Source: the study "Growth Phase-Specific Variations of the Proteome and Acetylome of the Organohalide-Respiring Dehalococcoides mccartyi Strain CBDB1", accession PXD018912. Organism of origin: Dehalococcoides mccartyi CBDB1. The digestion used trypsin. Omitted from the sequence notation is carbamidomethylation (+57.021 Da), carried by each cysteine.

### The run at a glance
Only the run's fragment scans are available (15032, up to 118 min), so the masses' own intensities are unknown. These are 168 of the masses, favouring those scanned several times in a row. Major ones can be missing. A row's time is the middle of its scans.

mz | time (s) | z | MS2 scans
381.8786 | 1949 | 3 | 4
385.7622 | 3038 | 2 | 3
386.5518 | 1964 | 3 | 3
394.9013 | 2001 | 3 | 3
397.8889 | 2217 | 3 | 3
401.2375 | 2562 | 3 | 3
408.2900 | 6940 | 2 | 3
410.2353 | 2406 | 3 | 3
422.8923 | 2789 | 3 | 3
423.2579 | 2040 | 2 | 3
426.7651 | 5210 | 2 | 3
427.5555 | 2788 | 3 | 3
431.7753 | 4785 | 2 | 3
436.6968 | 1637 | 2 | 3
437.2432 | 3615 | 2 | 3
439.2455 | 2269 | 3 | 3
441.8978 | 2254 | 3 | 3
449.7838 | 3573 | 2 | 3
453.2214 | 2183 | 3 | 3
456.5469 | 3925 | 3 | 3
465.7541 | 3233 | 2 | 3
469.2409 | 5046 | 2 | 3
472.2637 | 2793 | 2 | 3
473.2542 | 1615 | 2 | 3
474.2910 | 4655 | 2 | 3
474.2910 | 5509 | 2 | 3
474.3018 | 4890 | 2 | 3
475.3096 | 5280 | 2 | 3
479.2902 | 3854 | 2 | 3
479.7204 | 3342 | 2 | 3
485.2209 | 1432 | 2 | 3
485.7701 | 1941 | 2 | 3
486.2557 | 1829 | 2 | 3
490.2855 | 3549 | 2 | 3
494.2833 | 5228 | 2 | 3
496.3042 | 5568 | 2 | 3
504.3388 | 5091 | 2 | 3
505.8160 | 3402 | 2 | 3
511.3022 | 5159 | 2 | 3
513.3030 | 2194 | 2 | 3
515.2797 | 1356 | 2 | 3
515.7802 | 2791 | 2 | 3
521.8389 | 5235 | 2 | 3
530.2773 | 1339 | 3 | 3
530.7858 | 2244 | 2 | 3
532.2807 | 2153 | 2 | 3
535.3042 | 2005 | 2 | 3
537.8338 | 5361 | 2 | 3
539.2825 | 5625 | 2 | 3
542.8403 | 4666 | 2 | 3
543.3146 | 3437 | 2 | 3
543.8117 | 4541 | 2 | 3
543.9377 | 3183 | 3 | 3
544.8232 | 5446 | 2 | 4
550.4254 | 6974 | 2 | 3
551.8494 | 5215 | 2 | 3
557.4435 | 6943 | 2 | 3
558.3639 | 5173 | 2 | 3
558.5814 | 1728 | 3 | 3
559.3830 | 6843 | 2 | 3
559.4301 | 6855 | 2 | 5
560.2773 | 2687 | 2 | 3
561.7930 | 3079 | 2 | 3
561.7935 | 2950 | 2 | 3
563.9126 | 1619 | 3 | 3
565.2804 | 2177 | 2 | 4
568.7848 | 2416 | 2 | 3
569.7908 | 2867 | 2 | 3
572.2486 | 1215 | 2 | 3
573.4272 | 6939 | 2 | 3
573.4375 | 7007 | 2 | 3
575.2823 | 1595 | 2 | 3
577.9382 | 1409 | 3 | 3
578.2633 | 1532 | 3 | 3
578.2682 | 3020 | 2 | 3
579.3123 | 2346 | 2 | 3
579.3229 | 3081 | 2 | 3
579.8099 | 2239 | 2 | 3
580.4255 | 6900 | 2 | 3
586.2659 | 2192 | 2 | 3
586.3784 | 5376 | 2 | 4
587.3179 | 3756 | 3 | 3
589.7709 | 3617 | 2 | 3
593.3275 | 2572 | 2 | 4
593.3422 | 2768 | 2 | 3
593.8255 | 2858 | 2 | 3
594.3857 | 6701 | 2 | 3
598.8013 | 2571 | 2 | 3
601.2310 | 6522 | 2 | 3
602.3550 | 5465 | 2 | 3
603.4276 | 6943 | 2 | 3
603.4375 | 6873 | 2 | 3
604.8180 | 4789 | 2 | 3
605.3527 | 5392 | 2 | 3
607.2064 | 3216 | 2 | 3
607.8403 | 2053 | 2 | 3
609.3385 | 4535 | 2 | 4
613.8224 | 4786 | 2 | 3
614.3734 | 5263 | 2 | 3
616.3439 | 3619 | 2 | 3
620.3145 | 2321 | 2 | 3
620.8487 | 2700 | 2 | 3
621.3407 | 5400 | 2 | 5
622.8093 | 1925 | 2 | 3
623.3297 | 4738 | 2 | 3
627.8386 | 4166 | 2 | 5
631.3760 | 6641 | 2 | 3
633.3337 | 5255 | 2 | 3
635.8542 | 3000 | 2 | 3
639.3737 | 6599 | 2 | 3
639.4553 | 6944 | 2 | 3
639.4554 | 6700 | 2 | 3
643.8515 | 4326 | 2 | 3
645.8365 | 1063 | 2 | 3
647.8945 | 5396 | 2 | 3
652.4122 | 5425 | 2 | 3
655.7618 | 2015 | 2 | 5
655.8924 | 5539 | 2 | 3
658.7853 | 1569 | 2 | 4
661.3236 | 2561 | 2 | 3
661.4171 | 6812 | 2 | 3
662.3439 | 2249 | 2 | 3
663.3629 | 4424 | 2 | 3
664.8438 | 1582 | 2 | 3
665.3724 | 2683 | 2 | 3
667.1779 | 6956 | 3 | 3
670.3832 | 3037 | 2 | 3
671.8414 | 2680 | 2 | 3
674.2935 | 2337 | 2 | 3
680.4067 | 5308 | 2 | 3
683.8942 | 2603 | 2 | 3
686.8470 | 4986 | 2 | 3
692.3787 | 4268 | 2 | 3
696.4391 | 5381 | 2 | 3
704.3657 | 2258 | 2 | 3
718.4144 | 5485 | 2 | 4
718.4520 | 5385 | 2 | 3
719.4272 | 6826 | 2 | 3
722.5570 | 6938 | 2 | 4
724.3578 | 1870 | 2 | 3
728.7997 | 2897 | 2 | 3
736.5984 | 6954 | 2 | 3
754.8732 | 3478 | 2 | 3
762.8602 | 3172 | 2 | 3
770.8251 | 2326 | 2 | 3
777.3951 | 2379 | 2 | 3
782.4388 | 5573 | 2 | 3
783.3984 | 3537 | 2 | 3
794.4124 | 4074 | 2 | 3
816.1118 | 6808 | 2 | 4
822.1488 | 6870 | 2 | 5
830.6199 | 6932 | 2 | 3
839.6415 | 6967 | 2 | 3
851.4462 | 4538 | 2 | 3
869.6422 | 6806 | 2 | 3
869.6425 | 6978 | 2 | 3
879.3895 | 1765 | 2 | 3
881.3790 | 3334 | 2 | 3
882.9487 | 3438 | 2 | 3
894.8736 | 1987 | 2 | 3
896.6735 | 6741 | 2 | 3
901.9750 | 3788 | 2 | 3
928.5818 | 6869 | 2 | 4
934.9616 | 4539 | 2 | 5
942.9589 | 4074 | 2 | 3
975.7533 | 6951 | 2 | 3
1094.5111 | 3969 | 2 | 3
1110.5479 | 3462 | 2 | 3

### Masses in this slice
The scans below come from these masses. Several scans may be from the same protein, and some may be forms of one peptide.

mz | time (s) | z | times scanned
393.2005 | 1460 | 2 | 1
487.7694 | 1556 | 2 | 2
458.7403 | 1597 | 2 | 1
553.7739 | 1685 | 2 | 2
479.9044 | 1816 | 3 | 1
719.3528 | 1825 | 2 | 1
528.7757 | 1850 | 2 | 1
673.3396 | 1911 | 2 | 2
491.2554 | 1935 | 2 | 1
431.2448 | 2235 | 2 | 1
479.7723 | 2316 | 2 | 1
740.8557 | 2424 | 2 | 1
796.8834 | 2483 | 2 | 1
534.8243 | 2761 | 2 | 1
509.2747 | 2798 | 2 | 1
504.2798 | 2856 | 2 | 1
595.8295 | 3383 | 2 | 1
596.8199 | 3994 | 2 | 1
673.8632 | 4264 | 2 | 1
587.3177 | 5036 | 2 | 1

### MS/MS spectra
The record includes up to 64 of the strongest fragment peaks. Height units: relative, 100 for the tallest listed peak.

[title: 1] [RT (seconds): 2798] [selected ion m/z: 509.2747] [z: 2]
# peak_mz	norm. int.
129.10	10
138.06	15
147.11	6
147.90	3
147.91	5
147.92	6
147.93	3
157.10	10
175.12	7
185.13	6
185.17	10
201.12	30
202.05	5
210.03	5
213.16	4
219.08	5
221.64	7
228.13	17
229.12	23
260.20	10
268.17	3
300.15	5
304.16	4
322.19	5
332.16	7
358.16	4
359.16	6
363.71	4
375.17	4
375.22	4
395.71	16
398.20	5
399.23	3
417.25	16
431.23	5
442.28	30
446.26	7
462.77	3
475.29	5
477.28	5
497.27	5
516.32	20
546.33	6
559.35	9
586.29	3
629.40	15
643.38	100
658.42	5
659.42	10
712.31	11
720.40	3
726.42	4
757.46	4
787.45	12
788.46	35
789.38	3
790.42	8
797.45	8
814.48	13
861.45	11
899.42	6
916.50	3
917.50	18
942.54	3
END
Sequences that fit:
- [Carbamyl]-LAM[Oxidation]PASAAVK | high, 85%
Source protein: Large ribosomal subunit protein bL9 (rplI, Q3ZZV8)
Peak annotations:
147.11	y1+
475.29	y5+
546.33	y6+
643.38	y7+
322.19	y7++
790.42	y8+
395.71	y8++
861.45	y9+
431.23	y9++
157.10	b1+
228.13	b2+
375.17	b3+
363.71	y8-CH4SO++
797.45	y9-CH4SO+
399.23	y9-CH4SO++
129.10	a1+
477.28	prec-CH4SO++
398.20	int. PASAA
497.27	int. PASAAV

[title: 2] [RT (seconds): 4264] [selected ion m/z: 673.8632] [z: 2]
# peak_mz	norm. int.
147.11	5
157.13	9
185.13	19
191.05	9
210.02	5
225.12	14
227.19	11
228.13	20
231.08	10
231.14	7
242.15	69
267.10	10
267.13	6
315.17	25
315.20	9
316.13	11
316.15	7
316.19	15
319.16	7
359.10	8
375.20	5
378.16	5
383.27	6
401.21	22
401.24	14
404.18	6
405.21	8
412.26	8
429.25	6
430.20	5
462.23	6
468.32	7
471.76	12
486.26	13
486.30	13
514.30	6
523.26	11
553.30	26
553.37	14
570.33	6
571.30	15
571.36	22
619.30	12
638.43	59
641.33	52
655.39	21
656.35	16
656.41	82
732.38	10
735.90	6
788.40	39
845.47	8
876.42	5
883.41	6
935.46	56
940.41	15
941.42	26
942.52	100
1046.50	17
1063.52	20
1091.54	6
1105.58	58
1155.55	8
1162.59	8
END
Sequences that fit:
- LAVQFFPDNPAK | high, 90%
Source protein: Alpha/beta hydrolase (cbdbA1182, A0A916NZ87)
Peak annotations:
147.11	y1+
315.20	y3+
429.25	y4+
641.33	y6+
788.40	y7+
935.46	y8+
1063.52	y9+
1162.59	y10+
185.13	b2+
412.26	b4+
1046.50	y9-NH3+
523.26	y9-H2O++
157.13	a2+
375.20	int. VQF

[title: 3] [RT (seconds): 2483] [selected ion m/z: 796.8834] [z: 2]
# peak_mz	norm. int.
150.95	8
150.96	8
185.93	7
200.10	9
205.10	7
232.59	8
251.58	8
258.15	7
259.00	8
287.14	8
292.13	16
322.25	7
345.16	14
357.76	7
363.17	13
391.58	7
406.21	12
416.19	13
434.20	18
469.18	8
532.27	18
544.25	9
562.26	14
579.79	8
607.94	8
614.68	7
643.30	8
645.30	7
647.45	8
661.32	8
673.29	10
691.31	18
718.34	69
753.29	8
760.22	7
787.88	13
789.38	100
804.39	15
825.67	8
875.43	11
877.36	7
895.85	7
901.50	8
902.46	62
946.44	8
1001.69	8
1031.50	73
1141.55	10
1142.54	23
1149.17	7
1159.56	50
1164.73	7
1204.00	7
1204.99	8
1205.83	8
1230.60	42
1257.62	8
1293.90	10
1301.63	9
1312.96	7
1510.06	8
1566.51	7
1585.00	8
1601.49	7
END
Sequences that fit:
- FGSAAQEIAGEQQEK | very high, 99%
Source protein: Sacsin/Nov domain-containing protein (cbdbA109, A0A916KLI8)
Peak annotations:
532.27	y4+
661.32	y5+
718.34	y6+
789.38	y7+
902.46	y8+
1031.50	y9+
1159.56	y10+
1230.60	y11+
1301.63	y12+
205.10	b2+
292.13	b3+
363.17	b4+
434.20	b5+
562.26	b6+
691.31	b7+
804.39	b8+
875.43	b9+
258.15	y2-H2O+
643.30	y5-H2O+
1141.55	y10-H2O+
1142.54	y10-NH3+
345.16	b4-H2O+
416.19	b5-H2O+
544.25	b6-H2O+
673.29	b7-H2O+
406.21	a5+
787.88	prec-H2O++
200.10	int. AQ
287.14	int. GSAA

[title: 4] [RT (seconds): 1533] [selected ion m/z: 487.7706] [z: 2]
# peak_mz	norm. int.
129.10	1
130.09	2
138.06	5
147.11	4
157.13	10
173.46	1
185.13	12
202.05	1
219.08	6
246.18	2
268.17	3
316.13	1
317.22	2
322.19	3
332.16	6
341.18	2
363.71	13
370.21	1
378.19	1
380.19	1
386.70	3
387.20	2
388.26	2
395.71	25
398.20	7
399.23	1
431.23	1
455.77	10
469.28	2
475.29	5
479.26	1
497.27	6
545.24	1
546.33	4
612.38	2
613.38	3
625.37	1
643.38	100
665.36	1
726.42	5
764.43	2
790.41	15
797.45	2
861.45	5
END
Against scan 1, this peptide measures about 43.01 Da lighter. Shared peaks include that scan's y5+, y6+, y7+, y7++, y8+, y8++, y9+ and y9++. Shifted by that mass: scan 1's b2+ to 185.13, b3+ to 332.16.
Sequences that fit:
- LAM[Oxidation]PASAAVK | very high, 99%
Source protein: Large ribosomal subunit protein bL9 (rplI, Q3ZZV8)
Peak annotations:
147.11	y1+
246.18	y2+
317.22	y3+
388.26	y4+
475.29	y5+
546.33	y6+
643.38	y7+
322.19	y7++
790.41	y8+
395.71	y8++
861.45	y9+
431.23	y9++
185.13	b2+
332.16	b3+
129.10	y1-H2O+
130.09	y1-NH3+
625.37	y7-H2O+
726.42	y8-CH4SO+
363.71	y8-CH4SO++
386.70	y8-H2O++
387.20	y8-NH3++
797.45	y9-CH4SO+
399.23	y9-CH4SO++
268.17	b3-CH4SO+
665.36	b8-CH4SO+
764.43	b9-CH4SO+
157.13	a2+
455.77	prec-CH4SO++
479.26	prec-NH3++
219.08	int. AM[Oxidation]
316.13	int. AM[Oxidation]P
398.20	int. PASAA
497.27	int. PASAAV

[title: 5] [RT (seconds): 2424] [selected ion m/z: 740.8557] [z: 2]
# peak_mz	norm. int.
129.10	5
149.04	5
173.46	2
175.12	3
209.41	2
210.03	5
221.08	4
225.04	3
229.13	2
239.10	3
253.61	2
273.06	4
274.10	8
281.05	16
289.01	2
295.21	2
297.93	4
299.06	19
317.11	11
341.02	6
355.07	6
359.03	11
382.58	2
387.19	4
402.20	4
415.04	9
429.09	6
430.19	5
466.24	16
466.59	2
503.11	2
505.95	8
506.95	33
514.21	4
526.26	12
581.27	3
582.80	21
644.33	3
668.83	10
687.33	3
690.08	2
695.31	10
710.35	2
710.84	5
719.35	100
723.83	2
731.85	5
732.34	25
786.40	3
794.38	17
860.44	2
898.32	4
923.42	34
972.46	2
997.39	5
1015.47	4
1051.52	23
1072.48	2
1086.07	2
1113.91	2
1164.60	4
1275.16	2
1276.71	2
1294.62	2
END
Sequences that fit:
- [Carbamyl]-TGDIKEVNDGYAR | high, 85%
Source protein: Large ribosomal subunit protein bL9 (rplI, Q3ZZV8)
Peak annotations:
175.12	y1+
466.24	y4+
581.27	y5+
695.31	y6+
794.38	y7+
923.42	y8+
1051.52	y9+
526.26	y9++
1164.60	y10+
582.80	y10++
668.83	y12++
317.11	b3+
430.19	b4+
687.33	b6+
786.40	b7+
1015.47	b9+
1072.48	b10+
229.13	y2-NH3+
402.20	a4+
731.85	prec-H2O++
732.34	prec-NH3++

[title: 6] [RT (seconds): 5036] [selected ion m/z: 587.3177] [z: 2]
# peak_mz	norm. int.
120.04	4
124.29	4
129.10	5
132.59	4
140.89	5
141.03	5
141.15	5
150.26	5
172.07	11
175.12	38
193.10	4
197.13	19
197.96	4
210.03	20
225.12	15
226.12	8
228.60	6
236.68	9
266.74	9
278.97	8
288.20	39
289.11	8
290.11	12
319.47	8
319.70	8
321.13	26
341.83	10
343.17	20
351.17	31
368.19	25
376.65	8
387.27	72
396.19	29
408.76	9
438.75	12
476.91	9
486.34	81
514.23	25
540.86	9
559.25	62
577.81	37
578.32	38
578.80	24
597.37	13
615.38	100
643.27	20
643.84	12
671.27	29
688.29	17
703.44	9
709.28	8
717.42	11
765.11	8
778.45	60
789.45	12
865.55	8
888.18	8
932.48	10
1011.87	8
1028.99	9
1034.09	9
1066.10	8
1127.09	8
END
Sequences that fit:
- [Gln->pyro-Glu]-QLGNYEVVIR | very high, 99%
Source protein: Large ribosomal subunit protein bL9 (rplI, Q3ZZV8)
Peak annotations:
175.12	y1+
288.20	y2+
387.27	y3+
486.34	y4+
615.38	y5+
778.45	y6+
225.12	b2+
396.19	b4+
559.25	b5+
688.29	b6+
597.37	y5-H2O+
932.48	y8-NH3+
671.27	b6-NH3+
197.13	a2+
368.19	a4+
578.32	prec-H2O++
578.80	prec-NH3++
172.07	int. GN

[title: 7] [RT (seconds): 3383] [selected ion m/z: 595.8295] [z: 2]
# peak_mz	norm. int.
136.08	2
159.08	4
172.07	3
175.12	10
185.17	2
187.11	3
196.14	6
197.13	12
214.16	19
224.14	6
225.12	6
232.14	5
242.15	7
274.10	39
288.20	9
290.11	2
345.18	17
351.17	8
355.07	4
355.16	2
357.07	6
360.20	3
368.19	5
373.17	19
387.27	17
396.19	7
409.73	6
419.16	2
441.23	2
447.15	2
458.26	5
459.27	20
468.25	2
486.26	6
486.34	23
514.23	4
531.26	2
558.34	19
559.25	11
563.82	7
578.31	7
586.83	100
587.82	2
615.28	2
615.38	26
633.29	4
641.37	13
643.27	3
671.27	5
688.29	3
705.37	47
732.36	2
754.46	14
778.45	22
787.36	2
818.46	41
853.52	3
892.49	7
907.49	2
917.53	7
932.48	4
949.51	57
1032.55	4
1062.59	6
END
Against scan 6, this peptide measures about 17.02 Da heavier. Shared peaks include scan 6's y1+, y2+, y3+, y4+, y5+ and y6+. Moved by the same mass: scan 6's b2+ to 242.15.
Sequences that fit:
- QLGNYEVVIR | very high, 99%
Source protein: Large ribosomal subunit protein bL9 (rplI, Q3ZZV8)
Peak annotations:
175.12	y1+
288.20	y2+
387.27	y3+
486.34	y4+
615.38	y5+
778.45	y6+
892.49	y7+
949.51	y8+
1062.59	y9+
242.15	b2+
932.48	y8-NH3+
224.14	b2-H2O+
225.12	b2-NH3+
396.19	b4-NH3+
559.25	b5-NH3+
688.29	b6-NH3+
787.36	b7-NH3+
214.16	a2+
586.83	prec-H2O++
172.07	int. GN
136.08	Y immonium
Likely interfering peptide: TGDVIM[Oxidation]VLNGR, charge 2, m/z 595.81; its peaks: b2+ 159.08, y2+ 232.14, b3+ 274.10, b4+ 373.17, y4+ 459.27, b5+ 486.26, y5+ 558.34, b6+ 633.29, y6+ 705.37, b7+ 732.36, y7+ 818.46, y8+ 917.53, y9+ 1032.55

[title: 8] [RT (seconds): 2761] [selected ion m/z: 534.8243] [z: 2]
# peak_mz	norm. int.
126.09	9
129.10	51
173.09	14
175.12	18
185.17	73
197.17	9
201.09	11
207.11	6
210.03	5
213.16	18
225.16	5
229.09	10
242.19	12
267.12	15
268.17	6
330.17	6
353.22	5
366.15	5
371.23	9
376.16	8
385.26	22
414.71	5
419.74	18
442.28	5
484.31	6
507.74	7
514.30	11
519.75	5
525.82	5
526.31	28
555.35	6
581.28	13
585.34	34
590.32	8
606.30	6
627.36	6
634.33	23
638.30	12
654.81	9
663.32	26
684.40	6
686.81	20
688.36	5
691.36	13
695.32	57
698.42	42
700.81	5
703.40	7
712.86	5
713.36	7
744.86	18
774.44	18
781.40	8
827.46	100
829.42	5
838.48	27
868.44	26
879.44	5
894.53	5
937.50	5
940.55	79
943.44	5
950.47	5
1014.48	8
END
Sequences that fit:
- KLELAEPIR | very high, 99%
Source protein: Large ribosomal subunit protein bL9 (rplI, Q3ZZV8)
Peak annotations:
175.12	y1+
385.26	y3+
514.30	y4+
585.34	y5+
698.42	y6+
827.46	y7+
940.55	y8+
242.19	b2+
371.23	b3+
484.31	b4+
555.35	b5+
684.40	b6+
894.53	b8+
225.16	b2-NH3+
353.22	b3-H2O+
525.82	prec-H2O++
526.31	prec-NH3++

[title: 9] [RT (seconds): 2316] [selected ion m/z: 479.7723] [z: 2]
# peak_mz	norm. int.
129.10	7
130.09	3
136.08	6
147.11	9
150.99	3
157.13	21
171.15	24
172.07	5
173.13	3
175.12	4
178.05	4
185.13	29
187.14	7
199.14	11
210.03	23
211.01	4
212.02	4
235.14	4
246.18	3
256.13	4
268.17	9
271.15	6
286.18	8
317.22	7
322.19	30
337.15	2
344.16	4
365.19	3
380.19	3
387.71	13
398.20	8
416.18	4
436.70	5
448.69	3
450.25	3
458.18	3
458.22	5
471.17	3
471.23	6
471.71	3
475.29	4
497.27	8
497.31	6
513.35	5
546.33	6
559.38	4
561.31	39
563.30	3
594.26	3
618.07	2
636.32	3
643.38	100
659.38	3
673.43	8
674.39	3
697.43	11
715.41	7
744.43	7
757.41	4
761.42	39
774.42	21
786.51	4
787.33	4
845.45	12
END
Relative to scan 4, this peptide measures about 16.00 Da lighter. The peaks in common include scan 4's b2+, y1+, y2+, y3+, y5+, y6+, y7+ and y7++. Moved by the same mass, divided by the ion's charge: scan 4's y8+ to 774.42, y8++ to 387.71, y9+ to 845.45.
Sequences that fit:
- LAMPASAAVK | very high, 99%
Source protein: Large ribosomal subunit protein bL9 (rplI, Q3ZZV8)
Peak annotations:
147.11	y1+
246.18	y2+
317.22	y3+
475.29	y5+
546.33	y6+
643.38	y7+
322.19	y7++
774.42	y8+
387.71	y8++
845.45	y9+
185.13	b2+
129.10	y1-H2O+
130.09	y1-NH3+
157.13	a2+
256.13	int. PAS
398.20	int. PASAA
497.27	int. PASAAV
Likely interfering peptide: VVSIPVM[Oxidation]AK, charge 2, m/z 480.28; its peaks: b2+ 199.14, b3+ 286.18, y3+ 365.19, y5+ 561.31, y6+ 674.39, y7+ 761.42

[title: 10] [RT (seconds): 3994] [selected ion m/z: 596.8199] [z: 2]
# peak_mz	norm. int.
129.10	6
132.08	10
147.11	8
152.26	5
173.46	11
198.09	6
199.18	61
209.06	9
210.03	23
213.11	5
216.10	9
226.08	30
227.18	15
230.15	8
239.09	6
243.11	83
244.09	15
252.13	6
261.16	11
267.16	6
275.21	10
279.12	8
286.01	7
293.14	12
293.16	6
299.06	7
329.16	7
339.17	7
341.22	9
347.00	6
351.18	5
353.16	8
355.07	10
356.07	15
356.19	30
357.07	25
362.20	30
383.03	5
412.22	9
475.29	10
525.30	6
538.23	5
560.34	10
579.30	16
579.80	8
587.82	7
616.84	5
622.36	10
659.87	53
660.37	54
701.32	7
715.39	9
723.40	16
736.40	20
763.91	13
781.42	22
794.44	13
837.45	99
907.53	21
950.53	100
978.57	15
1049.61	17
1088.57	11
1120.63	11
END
Sequences that fit:
- NQITNFLTNK | very high, 99%
Source protein: Alpha/beta hydrolase (cbdbA1182, A0A916NZ87)
Peak annotations:
147.11	y1+
261.16	y2+
362.20	y3+
475.29	y4+
622.36	y5+
736.40	y6+
837.45	y7+
950.53	y8+
243.11	b2+
356.19	b3+
129.10	y1-H2O+
226.08	b2-NH3+
339.17	b3-NH3+
587.82	prec-H2O++
198.09	int. TN-H2O
216.10	int. TN

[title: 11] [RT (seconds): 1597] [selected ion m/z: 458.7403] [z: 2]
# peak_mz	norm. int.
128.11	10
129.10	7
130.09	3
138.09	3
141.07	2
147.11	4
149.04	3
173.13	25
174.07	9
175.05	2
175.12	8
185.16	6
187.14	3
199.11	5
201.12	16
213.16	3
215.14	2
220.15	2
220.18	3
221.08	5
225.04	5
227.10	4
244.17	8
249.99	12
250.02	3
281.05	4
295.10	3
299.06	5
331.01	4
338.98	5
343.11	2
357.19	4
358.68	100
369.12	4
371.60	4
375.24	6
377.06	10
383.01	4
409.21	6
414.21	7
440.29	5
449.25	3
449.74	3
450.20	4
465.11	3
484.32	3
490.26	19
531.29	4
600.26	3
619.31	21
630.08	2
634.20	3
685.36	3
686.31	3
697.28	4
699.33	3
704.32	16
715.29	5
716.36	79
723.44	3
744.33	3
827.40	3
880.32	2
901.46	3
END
Sequences that fit:
- VTPEDSLR | high, 95%
Source protein: Sacsin/Nov domain-containing protein (cbdbA109, A0A916KLI8)
Peak annotations:
175.12	y1+
375.24	y3+
490.26	y4+
619.31	y5+
716.36	y6+
358.68	y6++
409.21	y7++
201.12	b2+
699.33	y6-NH3+
173.13	a2+
449.74	prec-H2O++
199.11	int. TP
227.10	int. PE

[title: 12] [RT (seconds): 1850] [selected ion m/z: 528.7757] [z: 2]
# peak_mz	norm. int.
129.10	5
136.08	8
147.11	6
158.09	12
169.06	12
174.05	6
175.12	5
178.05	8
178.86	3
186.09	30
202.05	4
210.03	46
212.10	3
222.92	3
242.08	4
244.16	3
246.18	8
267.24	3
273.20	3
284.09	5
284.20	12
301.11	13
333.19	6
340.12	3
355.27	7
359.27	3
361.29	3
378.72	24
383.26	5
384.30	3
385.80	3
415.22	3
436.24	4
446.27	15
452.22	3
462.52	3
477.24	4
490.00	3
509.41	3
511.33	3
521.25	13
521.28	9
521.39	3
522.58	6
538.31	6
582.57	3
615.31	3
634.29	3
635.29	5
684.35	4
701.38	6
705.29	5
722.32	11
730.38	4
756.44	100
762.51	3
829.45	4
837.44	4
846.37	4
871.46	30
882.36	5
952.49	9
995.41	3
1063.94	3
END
Sequences that fit:
- NADPNVLSAR | very high, 99%
Source protein: Sacsin/Nov domain-containing protein (cbdbA109, A0A916KLI8)
Peak annotations:
175.12	y1+
333.19	y3+
446.27	y4+
756.44	y7+
378.72	y7++
871.46	y8+
436.24	y8++
186.09	b2+
301.11	b3+
169.06	b2-NH3+
284.09	b3-NH3+
158.09	a2+
212.10	int. PN

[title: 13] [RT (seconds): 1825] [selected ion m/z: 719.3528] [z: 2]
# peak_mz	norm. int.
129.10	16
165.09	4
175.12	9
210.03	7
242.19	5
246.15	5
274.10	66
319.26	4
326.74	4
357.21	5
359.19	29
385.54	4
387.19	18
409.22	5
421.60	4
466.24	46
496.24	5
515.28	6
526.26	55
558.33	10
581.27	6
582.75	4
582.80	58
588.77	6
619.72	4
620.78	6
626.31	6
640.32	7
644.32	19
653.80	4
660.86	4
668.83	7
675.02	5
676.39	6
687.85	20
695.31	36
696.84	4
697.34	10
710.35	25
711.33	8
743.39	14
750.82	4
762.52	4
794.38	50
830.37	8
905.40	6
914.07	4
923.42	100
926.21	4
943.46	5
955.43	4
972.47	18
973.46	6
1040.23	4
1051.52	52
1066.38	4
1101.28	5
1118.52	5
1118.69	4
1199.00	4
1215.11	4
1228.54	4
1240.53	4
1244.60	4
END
Relative to scan 5, this peptide measures about 43.01 Da lighter. Shared peaks include that scan's y5+, y6+, y7+, y8+, y9+, y9++, y10++ and y12++. Moved by the same mass: scan 5's b3+ to 274.10, b4+ to 387.19, b6+ to 644.32, b7+ to 743.39, b9+ to 972.47.
Sequences that fit:
- TGDIKEVNDGYAR | very high, 99%
Source protein: Large ribosomal subunit protein bL9 (rplI, Q3ZZV8)
Peak annotations:
175.12	y1+
246.15	y2+
409.22	y3+
466.24	y4+
581.27	y5+
695.31	y6+
794.38	y7+
923.42	y8+
1051.52	y9+
526.26	y9++
582.80	y10++
640.32	y11++
668.83	y12++
274.10	b3+
387.19	b4+
515.28	b5+
644.32	b6+
743.39	b7+
972.47	b9+
955.43	b9-NH3+
359.19	a4+
710.35	prec-H2O++
242.19	int. IK
357.21	int. DIK

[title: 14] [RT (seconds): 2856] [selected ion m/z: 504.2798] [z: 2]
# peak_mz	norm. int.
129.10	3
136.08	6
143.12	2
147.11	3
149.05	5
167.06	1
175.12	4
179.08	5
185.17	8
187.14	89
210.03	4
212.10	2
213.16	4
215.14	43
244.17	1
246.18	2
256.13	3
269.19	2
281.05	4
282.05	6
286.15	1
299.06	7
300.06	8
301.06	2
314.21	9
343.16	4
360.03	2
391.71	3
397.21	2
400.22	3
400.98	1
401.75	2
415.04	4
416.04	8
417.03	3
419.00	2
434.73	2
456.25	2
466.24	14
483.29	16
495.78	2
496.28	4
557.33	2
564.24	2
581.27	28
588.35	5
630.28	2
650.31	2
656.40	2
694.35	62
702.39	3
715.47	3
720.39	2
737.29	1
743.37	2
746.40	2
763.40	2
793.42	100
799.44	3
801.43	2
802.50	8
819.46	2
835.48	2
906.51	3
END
Sequences that fit:
- TLVLDYQR | very high, 99%
Source protein: Alpha/beta hydrolase (cbdbA1182, A0A916NZ87)
Peak annotations:
175.12	y1+
466.24	y3+
581.27	y4+
694.35	y5+
793.42	y6+
397.21	y6++
906.51	y7+
215.14	b2+
314.21	b3+
286.15	y2-NH3+
564.24	y4-NH3+
187.14	a2+
185.17	int. LV-CO
213.16	int. LV
136.08	Y immonium

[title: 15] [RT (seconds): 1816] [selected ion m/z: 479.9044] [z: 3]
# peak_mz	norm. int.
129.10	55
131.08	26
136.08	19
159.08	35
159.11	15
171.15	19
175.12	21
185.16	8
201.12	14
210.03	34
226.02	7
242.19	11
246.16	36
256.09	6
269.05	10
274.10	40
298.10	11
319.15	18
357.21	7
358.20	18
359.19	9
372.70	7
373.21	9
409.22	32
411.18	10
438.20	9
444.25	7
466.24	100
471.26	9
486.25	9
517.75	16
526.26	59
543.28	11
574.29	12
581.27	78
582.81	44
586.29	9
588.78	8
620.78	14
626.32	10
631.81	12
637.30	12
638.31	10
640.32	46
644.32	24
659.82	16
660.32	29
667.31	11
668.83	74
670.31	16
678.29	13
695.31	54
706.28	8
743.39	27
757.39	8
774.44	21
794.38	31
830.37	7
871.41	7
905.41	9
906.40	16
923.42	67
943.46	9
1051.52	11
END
Same neutral mass as scan 13, in a different charge state and at about the same time. Recurring here: that scan's y6+, y7+, y8+, y9+, y9++, y10++, y11++ and y12++.
Sequences that fit:
- TGDIKEVNDGYAR | very high, 99%
Source protein: Large ribosomal subunit protein bL9 (rplI, Q3ZZV8)
Peak annotations:
175.12	y1+
246.16	y2+
409.22	y3+
466.24	y4+
581.27	y5+
695.31	y6+
794.38	y7+
923.42	y8+
1051.52	y9+
526.26	y9++
582.81	y10++
640.32	y11++
668.83	y12++
159.08	b2+
274.10	b3+
644.32	b6+
743.39	b7+
678.29	y6-NH3+
905.41	y8-H2O+
906.40	y8-NH3+
517.75	y9-NH3++
574.29	y10-NH3++
631.81	y11-NH3++
659.82	y12-H2O++
660.32	y12-NH3++
256.09	b3-H2O+
626.32	b6-H2O+
131.08	a2+
242.19	int. IK
357.21	int. DIK
471.26	int. KEVN
486.25	int. DIKE
136.08	Y immonium

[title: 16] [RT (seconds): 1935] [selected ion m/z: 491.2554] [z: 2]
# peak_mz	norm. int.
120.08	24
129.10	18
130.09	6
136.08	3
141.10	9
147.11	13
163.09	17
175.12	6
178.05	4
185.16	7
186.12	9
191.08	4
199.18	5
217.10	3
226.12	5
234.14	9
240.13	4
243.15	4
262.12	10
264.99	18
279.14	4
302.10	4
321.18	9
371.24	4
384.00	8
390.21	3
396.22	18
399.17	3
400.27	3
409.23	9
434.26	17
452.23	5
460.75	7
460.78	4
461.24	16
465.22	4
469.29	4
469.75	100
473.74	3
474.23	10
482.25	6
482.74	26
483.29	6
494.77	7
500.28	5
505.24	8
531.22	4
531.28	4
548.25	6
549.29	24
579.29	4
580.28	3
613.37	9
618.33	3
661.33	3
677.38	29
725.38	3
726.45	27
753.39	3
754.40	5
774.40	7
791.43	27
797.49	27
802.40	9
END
Sequences that fit:
- [Carbamyl]-FNKDLSSK | high, 90%
Source protein: Large ribosomal subunit protein bL9 (rplI, Q3ZZV8)
Peak annotations:
147.11	y1+
234.14	y2+
321.18	y3+
434.26	y4+
549.29	y5+
677.38	y6+
791.43	y7+
396.22	y7++
191.08	b1+
548.25	b4+
661.33	b5+
129.10	y1-H2O+
130.09	y1-NH3+
531.28	y5-H2O+
774.40	y7-NH3+
531.22	b4-NH3+
163.09	a1+
482.25	prec-H2O++
482.74	prec-NH3++
120.08	F immonium

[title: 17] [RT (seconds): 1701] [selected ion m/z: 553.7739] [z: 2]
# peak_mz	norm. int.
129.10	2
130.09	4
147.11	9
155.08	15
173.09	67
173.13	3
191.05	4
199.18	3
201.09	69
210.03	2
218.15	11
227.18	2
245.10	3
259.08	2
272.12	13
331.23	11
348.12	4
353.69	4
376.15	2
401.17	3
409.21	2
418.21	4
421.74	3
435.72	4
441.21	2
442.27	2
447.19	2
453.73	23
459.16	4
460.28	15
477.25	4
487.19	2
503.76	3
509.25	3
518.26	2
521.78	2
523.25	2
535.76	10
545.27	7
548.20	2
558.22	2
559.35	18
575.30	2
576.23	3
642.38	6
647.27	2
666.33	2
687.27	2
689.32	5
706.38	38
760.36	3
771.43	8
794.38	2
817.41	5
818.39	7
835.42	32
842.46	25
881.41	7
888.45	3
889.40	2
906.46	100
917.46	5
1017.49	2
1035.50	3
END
Sequences that fit:
- AEAEM[Oxidation]VELAK | very high, 99%
Source protein: Large ribosomal subunit protein bL9 (rplI, Q3ZZV8)
Peak annotations:
147.11	y1+
218.15	y2+
331.23	y3+
460.28	y4+
559.35	y5+
706.38	y6+
353.69	y6++
835.42	y7+
418.21	y7++
906.46	y8+
453.73	y8++
1035.50	y9+
518.26	y9++
201.09	b2+
272.12	b3+
401.17	b4+
548.20	b5+
647.27	b6+
889.40	b8+
129.10	y1-H2O+
130.09	y1-NH3+
442.27	y4-H2O+
642.38	y6-CH4SO+
771.43	y7-CH4SO+
817.41	y7-H2O+
818.39	y7-NH3+
409.21	y7-H2O++
842.46	y8-CH4SO+
888.45	y8-H2O+
421.74	y8-CH4SO++
1017.49	y9-H2O+
509.25	y9-H2O++
173.09	a2+
521.78	prec-CH4SO++
348.12	int. AEM[Oxidation]
376.15	int. EM[Oxidation]V
447.19	int. AEM[Oxidation]V

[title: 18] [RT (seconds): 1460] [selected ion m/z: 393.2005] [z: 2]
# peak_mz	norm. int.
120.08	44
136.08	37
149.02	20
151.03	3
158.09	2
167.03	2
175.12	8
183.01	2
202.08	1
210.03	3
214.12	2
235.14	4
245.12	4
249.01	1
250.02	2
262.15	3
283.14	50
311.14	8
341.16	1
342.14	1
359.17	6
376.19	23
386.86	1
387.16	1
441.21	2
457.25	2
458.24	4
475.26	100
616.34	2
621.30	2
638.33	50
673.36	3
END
Sequences that fit:
- FYSGVGR | low, 55%
Source protein: HTH cro/C1-type domain-containing protein (Dm11a5_0818, A0A142V9Y3), if the peptide is right
Peak annotations:
175.12	y1+
475.26	y5+
638.33	y6+
311.14	b2+
158.09	y1-NH3+
457.25	y5-H2O+
458.24	y5-NH3+
621.30	y6-NH3+
283.14	a2+
214.12	int. GVG
120.08	F immonium
136.08	Y immonium

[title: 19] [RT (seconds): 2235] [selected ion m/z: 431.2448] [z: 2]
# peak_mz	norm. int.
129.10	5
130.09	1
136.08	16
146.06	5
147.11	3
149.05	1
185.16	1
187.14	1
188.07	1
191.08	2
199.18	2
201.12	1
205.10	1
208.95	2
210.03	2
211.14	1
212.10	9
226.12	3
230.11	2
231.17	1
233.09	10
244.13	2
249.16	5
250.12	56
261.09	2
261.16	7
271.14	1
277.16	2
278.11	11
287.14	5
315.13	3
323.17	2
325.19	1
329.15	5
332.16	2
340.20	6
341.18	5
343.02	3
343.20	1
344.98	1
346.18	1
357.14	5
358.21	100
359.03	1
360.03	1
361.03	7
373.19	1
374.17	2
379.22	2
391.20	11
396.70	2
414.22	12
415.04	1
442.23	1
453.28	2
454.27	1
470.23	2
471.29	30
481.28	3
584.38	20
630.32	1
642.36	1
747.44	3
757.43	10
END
Sequences that fit:
- NYLIPNK | very high, 99%
Source protein: Large ribosomal subunit protein bL9 (rplI, Q3ZZV8)
Peak annotations:
147.11	y1+
261.16	y2+
358.21	y3+
471.29	y4+
584.38	y5+
747.44	y6+
278.11	b2+
391.20	b3+
129.10	y1-H2O+
130.09	y1-NH3+
244.13	y2-NH3+
340.20	y3-H2O+
341.18	y3-NH3+
453.28	y4-H2O+
454.27	y4-NH3+
261.09	b2-NH3+
373.19	b3-H2O+
374.17	b3-NH3+
250.12	a2+
211.14	int. IP
212.10	int. PN
249.16	int. YL-CO
277.16	int. YL
325.19	int. IPN
136.08	Y immonium

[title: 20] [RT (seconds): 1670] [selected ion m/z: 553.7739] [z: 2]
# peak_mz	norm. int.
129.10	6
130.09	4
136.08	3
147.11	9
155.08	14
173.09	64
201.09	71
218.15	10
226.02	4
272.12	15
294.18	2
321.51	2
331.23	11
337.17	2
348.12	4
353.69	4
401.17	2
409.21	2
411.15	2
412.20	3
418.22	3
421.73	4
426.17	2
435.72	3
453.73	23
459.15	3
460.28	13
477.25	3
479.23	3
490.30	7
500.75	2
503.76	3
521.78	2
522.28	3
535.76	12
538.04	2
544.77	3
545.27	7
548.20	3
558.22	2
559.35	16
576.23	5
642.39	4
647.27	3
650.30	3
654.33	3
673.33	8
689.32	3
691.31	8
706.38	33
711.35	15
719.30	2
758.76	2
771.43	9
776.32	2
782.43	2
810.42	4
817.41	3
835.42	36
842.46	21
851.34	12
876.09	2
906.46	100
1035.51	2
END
Same precursor as scan 17. The peaks in common include scan 17's y5+, y6+, y6++, y7+, y7++, y8+, y8++ and y9+.
Sequences that fit:
- AEAEM[Oxidation]VELAK | very high, 99%
Source protein: Large ribosomal subunit protein bL9 (rplI, Q3ZZV8)
Peak annotations:
147.11	y1+
218.15	y2+
331.23	y3+
460.28	y4+
559.35	y5+
706.38	y6+
353.69	y6++
835.42	y7+
418.22	y7++
906.46	y8+
453.73	y8++
1035.51	y9+
201.09	b2+
272.12	b3+
401.17	b4+
548.20	b5+
647.27	b6+
776.32	b7+
129.10	y1-H2O+
130.09	y1-NH3+
642.39	y6-CH4SO+
771.43	y7-CH4SO+
817.41	y7-H2O+
409.21	y7-H2O++
842.46	y8-CH4SO+
421.73	y8-CH4SO++
173.09	a2+
521.78	prec-CH4SO++
544.77	prec-H2O++
348.12	int. AEM[Oxidation]
522.28	prec-CH4SO++ isotope

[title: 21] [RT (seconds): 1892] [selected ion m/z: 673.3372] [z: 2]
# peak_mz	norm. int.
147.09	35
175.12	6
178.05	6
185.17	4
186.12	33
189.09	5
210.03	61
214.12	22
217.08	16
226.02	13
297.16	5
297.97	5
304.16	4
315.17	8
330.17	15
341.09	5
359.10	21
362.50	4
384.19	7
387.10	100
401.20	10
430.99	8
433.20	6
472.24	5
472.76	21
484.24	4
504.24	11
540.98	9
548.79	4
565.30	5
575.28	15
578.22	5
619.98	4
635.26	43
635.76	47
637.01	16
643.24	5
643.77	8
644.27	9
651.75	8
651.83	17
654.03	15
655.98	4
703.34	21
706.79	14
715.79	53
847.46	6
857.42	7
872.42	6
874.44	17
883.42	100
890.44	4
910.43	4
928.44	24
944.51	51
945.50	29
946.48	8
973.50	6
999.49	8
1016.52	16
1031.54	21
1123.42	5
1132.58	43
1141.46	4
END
Sequences that fit:
- SEIAAK[Carbamyl]QAAEER | high, 90%
Source protein: Large ribosomal subunit protein bL9 (rplI, Q3ZZV8)
Peak annotations:
175.12	y1+
304.16	y2+
433.20	y3+
504.24	y4+
575.28	y5+
703.34	y6+
874.44	y7+
1016.52	y9+
565.30	y10++
217.08	b2+
330.17	b3+
401.20	b4+
472.24	b5+
857.42	y7-NH3+
928.44	y8-NH3+
999.49	y9-NH3+
189.09	a2+

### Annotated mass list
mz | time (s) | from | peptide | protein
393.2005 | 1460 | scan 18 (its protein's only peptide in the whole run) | FYSGVGR (uncertain) | HTH cro/C1-type domain-containing protein (A0A142V9Y3), if the peptide is right (rests on one peptide)
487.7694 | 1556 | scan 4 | LAM[Oxidation]PASAAVK | rplI
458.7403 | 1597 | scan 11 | VTPEDSLR | cbdbA109
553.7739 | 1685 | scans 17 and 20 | AEAEM[Oxidation]VELAK | rplI
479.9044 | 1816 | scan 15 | TGDIKEVNDGYAR | rplI
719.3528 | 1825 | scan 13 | TGDIKEVNDGYAR | rplI
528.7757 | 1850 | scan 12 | NADPNVLSAR | cbdbA109
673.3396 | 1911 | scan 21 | SEIAAK[Carbamyl]QAAEER | rplI
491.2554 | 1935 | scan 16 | [Carbamyl]-FNKDLSSK | rplI
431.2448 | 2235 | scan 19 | NYLIPNK | rplI
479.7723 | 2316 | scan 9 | LAMPASAAVK | rplI
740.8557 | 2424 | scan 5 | [Carbamyl]-TGDIKEVNDGYAR | rplI
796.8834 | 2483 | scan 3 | FGSAAQEIAGEQQEK | cbdbA109
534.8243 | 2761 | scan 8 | KLELAEPIR | rplI
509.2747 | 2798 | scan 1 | [Carbamyl]-LAM[Oxidation]PASAAVK | rplI
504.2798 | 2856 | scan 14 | TLVLDYQR | Alpha/beta hydrolase (A0A916NZ87)
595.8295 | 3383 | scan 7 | QLGNYEVVIR | rplI
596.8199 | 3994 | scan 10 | NQITNFLTNK | Alpha/beta hydrolase (A0A916NZ87)
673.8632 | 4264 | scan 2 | LAVQFFPDNPAK | Alpha/beta hydrolase (A0A916NZ87)
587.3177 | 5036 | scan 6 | [Gln->pyro-Glu]-QLGNYEVVIR | rplI

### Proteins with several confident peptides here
- Scans 1, 4, 5, 6, 7, 8, 9, 13, 15, 16, 17, 19, 20 and 21: 8 peptides of Large ribosomal subunit protein bL9 (rplI, Q3ZZV8). These scans cover residues 15-56, 61-70 and 114-140 of its 151 residues.
- Scans 2, 10 and 14: 3 peptides of Alpha/beta hydrolase (cbdbA1182, A0A916NZ87). These scans cover residues 62-73, 131-138 and 284-293 of its 296 residues.
- Scans 3, 11 and 12: 3 peptides of Sacsin/Nov domain-containing protein (cbdbA109, A0A916KLI8). These scans cover residues 166-173, 732-741 and 803-817 of its 1023 residues.